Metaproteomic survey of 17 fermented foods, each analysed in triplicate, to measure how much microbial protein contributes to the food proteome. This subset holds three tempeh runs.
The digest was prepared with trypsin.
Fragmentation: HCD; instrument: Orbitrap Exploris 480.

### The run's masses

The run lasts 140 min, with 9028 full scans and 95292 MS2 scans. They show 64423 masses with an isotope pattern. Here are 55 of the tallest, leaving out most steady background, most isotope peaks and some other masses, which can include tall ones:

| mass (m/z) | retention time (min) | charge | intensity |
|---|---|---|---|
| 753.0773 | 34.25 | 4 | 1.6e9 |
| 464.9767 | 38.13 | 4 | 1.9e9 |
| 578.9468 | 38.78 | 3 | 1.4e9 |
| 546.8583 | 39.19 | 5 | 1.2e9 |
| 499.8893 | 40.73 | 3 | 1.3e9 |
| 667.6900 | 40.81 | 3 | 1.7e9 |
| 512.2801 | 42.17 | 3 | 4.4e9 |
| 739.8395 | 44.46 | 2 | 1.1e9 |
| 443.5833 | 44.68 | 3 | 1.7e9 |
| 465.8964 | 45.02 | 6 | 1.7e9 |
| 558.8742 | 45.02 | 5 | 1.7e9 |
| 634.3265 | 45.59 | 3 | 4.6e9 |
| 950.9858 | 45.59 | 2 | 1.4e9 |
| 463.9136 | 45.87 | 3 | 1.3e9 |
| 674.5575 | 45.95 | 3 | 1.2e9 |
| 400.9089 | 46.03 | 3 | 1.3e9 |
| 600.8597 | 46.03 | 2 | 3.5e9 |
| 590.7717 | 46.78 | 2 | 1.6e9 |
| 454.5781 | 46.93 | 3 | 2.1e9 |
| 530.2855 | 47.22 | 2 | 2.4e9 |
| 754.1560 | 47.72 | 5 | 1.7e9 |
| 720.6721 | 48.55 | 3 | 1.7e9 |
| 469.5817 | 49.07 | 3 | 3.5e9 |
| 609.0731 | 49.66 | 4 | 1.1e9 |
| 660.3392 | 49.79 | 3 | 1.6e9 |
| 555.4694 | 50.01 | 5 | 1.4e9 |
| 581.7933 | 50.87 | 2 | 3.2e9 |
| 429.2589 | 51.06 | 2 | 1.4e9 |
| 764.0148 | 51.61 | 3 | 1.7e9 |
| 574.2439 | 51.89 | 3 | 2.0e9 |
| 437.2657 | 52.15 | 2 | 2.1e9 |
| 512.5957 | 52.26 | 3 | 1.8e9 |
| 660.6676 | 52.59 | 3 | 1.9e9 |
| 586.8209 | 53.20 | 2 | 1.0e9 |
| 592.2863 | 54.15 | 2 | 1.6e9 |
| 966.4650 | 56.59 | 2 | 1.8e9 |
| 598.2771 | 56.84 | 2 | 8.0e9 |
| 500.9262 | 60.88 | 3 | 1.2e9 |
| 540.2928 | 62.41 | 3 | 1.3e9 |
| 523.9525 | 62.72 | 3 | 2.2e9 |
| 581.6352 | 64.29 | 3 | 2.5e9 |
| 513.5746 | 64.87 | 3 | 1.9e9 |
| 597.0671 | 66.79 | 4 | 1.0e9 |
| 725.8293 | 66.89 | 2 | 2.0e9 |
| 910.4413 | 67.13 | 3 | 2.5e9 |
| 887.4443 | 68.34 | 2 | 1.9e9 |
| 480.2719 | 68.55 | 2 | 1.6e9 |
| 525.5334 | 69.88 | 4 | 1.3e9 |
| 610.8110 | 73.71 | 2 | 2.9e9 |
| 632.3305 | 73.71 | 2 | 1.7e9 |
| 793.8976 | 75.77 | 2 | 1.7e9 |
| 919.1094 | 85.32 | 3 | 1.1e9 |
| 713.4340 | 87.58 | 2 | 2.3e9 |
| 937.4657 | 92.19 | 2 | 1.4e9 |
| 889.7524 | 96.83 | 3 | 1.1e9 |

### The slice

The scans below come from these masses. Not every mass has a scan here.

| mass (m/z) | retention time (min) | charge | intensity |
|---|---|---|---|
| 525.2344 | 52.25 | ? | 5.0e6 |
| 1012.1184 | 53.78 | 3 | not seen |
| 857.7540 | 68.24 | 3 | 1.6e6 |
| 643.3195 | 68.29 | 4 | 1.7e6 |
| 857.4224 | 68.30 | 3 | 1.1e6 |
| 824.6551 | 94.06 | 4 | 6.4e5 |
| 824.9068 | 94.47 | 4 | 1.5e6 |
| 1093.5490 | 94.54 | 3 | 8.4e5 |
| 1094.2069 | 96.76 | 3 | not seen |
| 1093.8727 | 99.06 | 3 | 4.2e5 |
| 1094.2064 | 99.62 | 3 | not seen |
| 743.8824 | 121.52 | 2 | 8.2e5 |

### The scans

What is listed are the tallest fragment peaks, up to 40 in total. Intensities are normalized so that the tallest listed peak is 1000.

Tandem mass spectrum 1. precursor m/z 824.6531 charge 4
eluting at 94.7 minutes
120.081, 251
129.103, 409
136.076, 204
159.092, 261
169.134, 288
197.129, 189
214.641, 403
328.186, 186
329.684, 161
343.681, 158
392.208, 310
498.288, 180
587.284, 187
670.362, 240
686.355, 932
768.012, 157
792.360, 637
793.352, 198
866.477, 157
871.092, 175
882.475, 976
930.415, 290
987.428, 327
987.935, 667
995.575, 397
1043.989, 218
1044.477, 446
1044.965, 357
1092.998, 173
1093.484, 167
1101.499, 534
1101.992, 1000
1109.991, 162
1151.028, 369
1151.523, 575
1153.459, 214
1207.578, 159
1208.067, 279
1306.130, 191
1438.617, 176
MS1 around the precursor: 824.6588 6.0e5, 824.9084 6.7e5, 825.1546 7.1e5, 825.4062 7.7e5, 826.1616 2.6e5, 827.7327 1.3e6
Peptide call: TPLM(ox)QVPVLVDLNGNHLWVN(deam)C(cam)EQHYSSK (low, 40%) or TP(ox)LMQVPVLVDLNGNHLWVN(deam)C(cam)EQHYSSK (very low, 25%) or TPLM(ox)QVPVLVDLNGNHLWVNC(cam)EQ(deam)HYSSK (very low, 15%) or something unlisted (very low, 20%)
Fragment assignments under the best match:
129.103,y1-H2O+
136.076,imm Y
159.092,imm W
328.186,int LVD
587.284,b5+
686.355,b6+
882.475,b8+
930.415,y15++
987.428,y16++
987.935,y16++ M+1
995.575,b9+
1043.989,y17++
1092.998,y18-NH3++
1101.499,y18++
1101.992,y18++ M+1
1151.028,y19++
1151.523,y19++ M+1
1153.459,y9+
1207.578,y20++
1438.617,y11+

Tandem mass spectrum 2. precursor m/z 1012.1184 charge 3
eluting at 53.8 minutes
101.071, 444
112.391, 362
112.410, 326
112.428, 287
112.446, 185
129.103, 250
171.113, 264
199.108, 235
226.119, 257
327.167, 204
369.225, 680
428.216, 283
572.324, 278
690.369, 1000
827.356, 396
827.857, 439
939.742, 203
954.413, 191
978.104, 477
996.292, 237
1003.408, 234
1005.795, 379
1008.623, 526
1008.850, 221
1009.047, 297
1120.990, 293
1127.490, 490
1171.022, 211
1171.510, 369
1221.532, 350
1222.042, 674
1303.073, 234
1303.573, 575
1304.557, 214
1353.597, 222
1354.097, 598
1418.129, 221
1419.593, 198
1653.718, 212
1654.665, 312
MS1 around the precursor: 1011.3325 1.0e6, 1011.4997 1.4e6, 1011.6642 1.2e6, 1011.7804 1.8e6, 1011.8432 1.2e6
Peptide call: TPQTYTTTQVEEPHYEPSNESSYTDK as its M+2 isotope (medium, 80%) or TPQTYTTTQ(deam)VEEPHYEPSNESSYTDK as its M+1 isotope (very low, 5%)
Fragment assignments under the best match:
101.071,imm Q
129.103,y1-H2O+
171.113,a2+
199.108,b2+
327.167,b3+
428.216,b4+
827.356,y14++
827.857,y14++ M+1
1127.490,y10+
1171.022,y20++
1221.532,y21++
1222.042,y21++ M+1
1303.073,y22++
1303.573,y22++ M+1
1353.597,y23++
1354.097,y23++ M+1
1419.593,y12+
1653.718,y14+

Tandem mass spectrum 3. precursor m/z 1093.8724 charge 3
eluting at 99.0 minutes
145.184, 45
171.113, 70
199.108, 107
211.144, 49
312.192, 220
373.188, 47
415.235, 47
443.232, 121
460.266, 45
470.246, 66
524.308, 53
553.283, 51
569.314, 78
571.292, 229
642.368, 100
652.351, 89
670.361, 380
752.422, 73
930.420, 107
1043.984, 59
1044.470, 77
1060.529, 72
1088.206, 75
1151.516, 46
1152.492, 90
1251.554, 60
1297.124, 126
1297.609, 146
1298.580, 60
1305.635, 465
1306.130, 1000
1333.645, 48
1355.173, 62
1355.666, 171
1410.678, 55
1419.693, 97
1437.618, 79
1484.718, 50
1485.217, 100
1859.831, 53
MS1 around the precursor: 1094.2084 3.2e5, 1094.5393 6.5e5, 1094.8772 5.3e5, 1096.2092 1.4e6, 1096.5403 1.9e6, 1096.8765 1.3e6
Peptide call: TPLMQVPVLVDLNGN(deam)HLWVNC(cam)EQHYSSK (medium, 75%) or TPLMQVPVLVDLN(deam)GNHLWVNC(cam)EQHYSSK (very low, 10%) or something unlisted (very low, 15%)
Fragment assignments under the best match:
171.113,a2+
199.108,b2+
211.144,int PL
312.192,b3+
443.232,b4+
470.246,int PLMQ
524.308,int PVLVD
553.283,b5-H2O+
569.314,int PLMQV
571.292,b5+
642.368,a6+
652.351,b6-H2O+
670.361,b6+
930.420,y15++
1043.984,y17++
1088.206,prec-NH3+++
1152.492,y9+
1251.554,y10+
1297.124,y22-NH3++
1305.635,y22++
1306.130,y22++ M+1
1355.173,y23++
1355.666,y23++ M+1
1410.678,y24-NH3++
1437.618,y11+
1484.718,y25++
1485.217,y25++ M+1
1859.831,y15+

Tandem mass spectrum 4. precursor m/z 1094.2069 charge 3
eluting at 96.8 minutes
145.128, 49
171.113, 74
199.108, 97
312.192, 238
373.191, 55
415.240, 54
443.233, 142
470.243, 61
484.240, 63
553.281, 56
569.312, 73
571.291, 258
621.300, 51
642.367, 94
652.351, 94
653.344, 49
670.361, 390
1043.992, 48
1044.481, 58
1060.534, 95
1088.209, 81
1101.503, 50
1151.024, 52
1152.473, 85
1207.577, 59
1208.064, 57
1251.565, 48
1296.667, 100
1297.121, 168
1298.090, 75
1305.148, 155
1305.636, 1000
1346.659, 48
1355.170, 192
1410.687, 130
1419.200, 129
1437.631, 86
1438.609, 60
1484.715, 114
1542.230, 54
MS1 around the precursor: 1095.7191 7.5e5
Peptide call: TPLMQVPVLVDLN(deam)GNHLWVNC(cam)EQHYSSK as its M+1 isotope (fairly high, 90%)
Fragment assignments:
171.113,a2+
199.108,b2+
312.192,b3+
373.191,int LMQ
415.240,a4+
443.233,b4+
470.243,int PLMQ
484.240,y4+
553.281,b5-H2O+
569.312,int PLMQV
571.291,b5+
621.300,y5+
642.367,a6+
652.351,b6-H2O+
653.344,b6-NH3+
670.361,b6+
1043.992,y17++
1088.209,prec-NH3+++
1101.503,y18++
1151.024,y19++
1152.473,y9+
1207.577,y20++
1251.565,y10+
1297.121,y22-NH3++
1305.636,y22++
1346.659,y23-NH3++
1355.170,y23++
1410.687,y24-NH3++
1419.200,y24++
1437.631,y11+
1484.715,y25++

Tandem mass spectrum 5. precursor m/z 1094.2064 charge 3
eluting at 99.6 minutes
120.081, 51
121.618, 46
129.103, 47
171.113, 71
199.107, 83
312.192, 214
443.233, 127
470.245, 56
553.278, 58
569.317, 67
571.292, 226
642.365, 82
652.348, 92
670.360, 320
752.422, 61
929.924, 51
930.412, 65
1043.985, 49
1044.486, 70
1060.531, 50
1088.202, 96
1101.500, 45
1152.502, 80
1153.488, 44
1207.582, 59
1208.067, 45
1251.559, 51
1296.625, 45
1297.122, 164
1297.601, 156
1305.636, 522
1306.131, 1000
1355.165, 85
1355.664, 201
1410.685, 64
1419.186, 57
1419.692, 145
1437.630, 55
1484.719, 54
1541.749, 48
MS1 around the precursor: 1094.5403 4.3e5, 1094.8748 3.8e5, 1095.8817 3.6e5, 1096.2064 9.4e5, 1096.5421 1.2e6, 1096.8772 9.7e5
Peptide call: TPLMQVPVLVDLN(deam)GNHLWVNC(cam)EQHYSSK as its M+1 isotope (medium, 80%) or TPLMQVPVLVDLNGN(deam)HLWVNC(cam)EQHYSSK as its M+1 isotope (very low, 10%)
Fragment assignments under the best match:
129.103,y1-H2O+
171.113,a2+
199.107,b2+
312.192,b3+
443.233,b4+
470.245,int PLMQ
553.278,b5-H2O+
569.317,int PLMQV
571.292,b5+
642.365,a6+
652.348,b6-H2O+
670.360,b6+
929.924,y15++
1043.985,y17++
1044.486,y17++ M+1
1088.202,prec-NH3+++
1101.500,y18++
1152.502,y9+
1207.582,y20++
1251.559,y10+
1296.625,y22-H2O++
1297.122,y22-NH3++
1305.636,y22++
1306.131,y22++ M+1
1355.165,y23++
1355.664,y23++ M+1
1410.685,y24-NH3++
1419.186,y24++
1419.692,y24++ M+1
1437.630,y11+
1484.719,y25++

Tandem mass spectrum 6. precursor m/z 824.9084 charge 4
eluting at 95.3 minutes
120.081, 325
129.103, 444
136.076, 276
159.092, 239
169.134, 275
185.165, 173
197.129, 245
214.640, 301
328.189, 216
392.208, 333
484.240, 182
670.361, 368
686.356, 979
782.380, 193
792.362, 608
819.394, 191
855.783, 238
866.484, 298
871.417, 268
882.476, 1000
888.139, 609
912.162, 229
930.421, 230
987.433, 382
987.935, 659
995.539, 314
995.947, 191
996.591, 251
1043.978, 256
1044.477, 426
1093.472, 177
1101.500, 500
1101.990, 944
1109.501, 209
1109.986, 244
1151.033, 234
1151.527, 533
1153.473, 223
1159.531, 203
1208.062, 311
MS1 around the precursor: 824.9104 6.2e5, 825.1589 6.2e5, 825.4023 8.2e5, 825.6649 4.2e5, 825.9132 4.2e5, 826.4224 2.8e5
Peptide call: TPLM(ox)QVPVLVDLN(deam)GNHLWVN(deam)C(cam)EQHYSSK (low, 55%) or TPLM(ox)QVPVLVDLN(deam)GNHLWVNC(cam)EQ(deam)HYSSK (very low, 20%) or something unlisted (very low, 25%)
Fragment assignments under the best match:
129.103,y1-H2O+
136.076,imm Y
159.092,imm W
169.134,int VP-CO
197.129,int VP
328.189,int LVD
484.240,y4+
686.356,b6+
882.476,b8+
930.421,y15++
987.935,y16++
1044.477,y17++
1093.472,y18-NH3++
1101.990,y18++
1151.527,y19++
1153.473,y9+
1208.062,y20++

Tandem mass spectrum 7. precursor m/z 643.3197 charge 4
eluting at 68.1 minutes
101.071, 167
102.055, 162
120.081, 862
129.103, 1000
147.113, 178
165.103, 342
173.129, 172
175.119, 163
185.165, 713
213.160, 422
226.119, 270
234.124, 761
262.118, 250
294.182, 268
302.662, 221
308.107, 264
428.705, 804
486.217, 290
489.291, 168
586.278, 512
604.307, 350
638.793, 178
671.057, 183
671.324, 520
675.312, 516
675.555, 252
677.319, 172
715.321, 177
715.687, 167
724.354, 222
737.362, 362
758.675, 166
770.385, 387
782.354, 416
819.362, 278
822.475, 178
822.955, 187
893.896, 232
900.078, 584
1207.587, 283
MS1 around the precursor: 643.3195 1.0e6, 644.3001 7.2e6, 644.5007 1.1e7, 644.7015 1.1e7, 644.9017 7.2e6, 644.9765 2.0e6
Peptide call: NFVSEKVNDMAKPEASVTDVDFK (fairly high, 90%)
Fragment assignments:
102.055,imm E
120.081,imm F
129.103,y1-H2O+
147.113,y1+
234.124,a2+
262.118,b2+
294.182,y2+
724.354,y6+
737.362,y20+++
770.385,y21+++
1207.587,y11+

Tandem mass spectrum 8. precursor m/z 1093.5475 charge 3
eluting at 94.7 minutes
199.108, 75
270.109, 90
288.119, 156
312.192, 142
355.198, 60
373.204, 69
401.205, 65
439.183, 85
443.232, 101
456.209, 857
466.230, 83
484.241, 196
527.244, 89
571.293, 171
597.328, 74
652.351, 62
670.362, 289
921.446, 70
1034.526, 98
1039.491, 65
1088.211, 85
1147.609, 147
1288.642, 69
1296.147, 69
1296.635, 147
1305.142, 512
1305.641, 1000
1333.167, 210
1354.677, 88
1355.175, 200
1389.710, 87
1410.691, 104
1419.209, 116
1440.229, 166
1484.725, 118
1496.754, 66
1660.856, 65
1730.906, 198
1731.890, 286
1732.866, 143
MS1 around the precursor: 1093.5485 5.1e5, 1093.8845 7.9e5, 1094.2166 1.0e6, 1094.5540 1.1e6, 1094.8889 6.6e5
Peptide call: TPLMQVPVLVDLNGNHLWVNC(cam)EQHYSSK (low, 60%) or something unlisted (low, 40%)
Fragment assignments:
199.108,b2+
312.192,b3+
443.232,b4+
466.230,y4-H2O+
484.241,y4+
571.293,b5+
652.351,b6-H2O+
670.362,b6+
1296.147,y22-H2O++
1296.635,y22-NH3++
1305.142,y22++
1305.641,y22++ M+1
1354.677,y23++
1355.175,y23++ M+1

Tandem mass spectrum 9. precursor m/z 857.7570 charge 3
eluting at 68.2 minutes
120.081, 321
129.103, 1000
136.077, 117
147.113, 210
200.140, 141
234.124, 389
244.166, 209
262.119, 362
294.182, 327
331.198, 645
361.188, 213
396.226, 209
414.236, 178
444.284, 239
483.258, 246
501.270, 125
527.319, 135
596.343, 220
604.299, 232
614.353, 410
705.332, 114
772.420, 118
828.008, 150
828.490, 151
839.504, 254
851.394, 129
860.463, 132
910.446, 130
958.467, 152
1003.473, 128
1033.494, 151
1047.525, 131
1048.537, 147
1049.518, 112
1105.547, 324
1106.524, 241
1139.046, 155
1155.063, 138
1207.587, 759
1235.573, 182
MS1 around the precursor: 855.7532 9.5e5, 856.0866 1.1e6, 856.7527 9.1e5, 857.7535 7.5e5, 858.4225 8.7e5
Peptide call: NFVSEKVNDMAKPEASVTDVDFK as its M+1 isotope (fairly high, 90%)
Fragment assignments:
120.081,imm F
129.103,y1-H2O+
147.113,y1+
200.140,int AK
234.124,a2+
262.119,b2+
294.182,y2+
361.188,b3+
604.299,y11++
910.446,y8+
1033.494,b9+
1105.547,y20++
1139.046,b21++
1155.063,y21++
1207.587,y11+
1235.573,b11+

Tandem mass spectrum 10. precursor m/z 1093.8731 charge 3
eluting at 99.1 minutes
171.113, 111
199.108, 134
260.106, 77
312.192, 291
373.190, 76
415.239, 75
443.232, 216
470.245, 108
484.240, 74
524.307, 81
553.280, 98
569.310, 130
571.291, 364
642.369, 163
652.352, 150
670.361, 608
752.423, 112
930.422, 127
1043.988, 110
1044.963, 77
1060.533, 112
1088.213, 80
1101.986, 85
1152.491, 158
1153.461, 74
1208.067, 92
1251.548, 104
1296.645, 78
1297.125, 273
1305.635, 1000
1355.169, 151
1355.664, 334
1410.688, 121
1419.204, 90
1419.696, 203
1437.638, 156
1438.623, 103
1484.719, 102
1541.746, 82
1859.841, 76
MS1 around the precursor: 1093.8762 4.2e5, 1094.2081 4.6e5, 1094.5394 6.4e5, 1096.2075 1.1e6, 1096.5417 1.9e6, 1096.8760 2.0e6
Peptide call: TPLMQVPVLVDLNGN(deam)HLWVNC(cam)EQHYSSK (medium, 70%) or TPLMQVPVLVDLN(deam)GNHLWVNC(cam)EQHYSSK (very low, 15%) or something unlisted (very low, 15%)
Fragment assignments under the best match:
171.113,a2+
199.108,b2+
312.192,b3+
415.239,a4+
443.232,b4+
470.245,int PLMQ
484.240,y4+
553.280,b5-H2O+
571.291,b5+
642.369,a6+
652.352,b6-H2O+
670.361,b6+
930.422,y15++
1043.988,y17++
1088.213,prec-NH3+++
1152.491,y9+
1251.548,y10+
1296.645,y22-H2O++
1297.125,y22-NH3++
1305.635,y22++
1355.169,y23++
1355.664,y23++ M+1
1410.688,y24-NH3++
1419.204,y24++
1419.696,y24++ M+1
1437.638,y11+
1484.719,y25++
1859.841,y15+

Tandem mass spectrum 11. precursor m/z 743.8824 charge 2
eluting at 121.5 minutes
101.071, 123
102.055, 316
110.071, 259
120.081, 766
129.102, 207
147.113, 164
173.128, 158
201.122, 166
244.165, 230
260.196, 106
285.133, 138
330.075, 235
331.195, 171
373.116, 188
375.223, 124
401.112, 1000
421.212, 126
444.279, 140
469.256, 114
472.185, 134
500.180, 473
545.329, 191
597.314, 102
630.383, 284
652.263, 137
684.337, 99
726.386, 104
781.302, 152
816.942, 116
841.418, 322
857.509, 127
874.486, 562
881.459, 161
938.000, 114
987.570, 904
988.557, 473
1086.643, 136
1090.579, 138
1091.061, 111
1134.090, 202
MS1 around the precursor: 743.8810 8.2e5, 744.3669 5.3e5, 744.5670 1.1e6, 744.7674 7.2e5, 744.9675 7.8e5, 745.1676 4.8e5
Peptide call: C(pyrocam)ADAVIESLGLDIK (medium, 70%) or something unlisted (very low, 30%)
Fragment assignments:
102.055,imm E
129.102,y1-H2O+
147.113,y1+
260.196,y2+
330.075,b3+
373.116,a4+
375.223,y3+
401.112,b4+
472.185,a5+
500.180,b5+
545.329,y5+
874.486,y8+
987.570,y9+
1086.643,y10+

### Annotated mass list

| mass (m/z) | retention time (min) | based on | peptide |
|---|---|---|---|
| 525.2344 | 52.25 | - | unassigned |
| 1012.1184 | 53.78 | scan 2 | TPQTYTTTQVEEPHYEPSNESSYTDK as its M+2 isotope (uncertain) |
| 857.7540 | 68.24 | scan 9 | NFVSEKVNDMAKPEASVTDVDFK as its M+1 isotope |
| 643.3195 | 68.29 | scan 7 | NFVSEKVNDMAKPEASVTDVDFK |
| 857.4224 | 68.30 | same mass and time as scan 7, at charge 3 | NFVSEKVNDMAKPEASVTDVDFK |
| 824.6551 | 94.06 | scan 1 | TPLM(ox)QVPVLVDLNGNHLWVN(deam)C(cam)EQHYSSK (only a guess) |
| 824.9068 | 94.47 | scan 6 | TPLM(ox)QVPVLVDLN(deam)GNHLWVN(deam)C(cam)EQHYSSK (uncertain) |
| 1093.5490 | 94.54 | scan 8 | TPLMQVPVLVDLNGNHLWVNC(cam)EQHYSSK (uncertain) |
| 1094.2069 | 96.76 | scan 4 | TPLMQVPVLVDLN(deam)GNHLWVNC(cam)EQHYSSK as its M+1 isotope |
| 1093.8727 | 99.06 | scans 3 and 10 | TPLMQVPVLVDLNGN(deam)HLWVNC(cam)EQHYSSK (site uncertain) |
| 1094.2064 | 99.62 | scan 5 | TPLMQVPVLVDLN(deam)GNHLWVNC(cam)EQHYSSK as its M+1 isotope (uncertain) |
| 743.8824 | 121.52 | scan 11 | C(pyrocam)ADAVIESLGLDIK (uncertain) |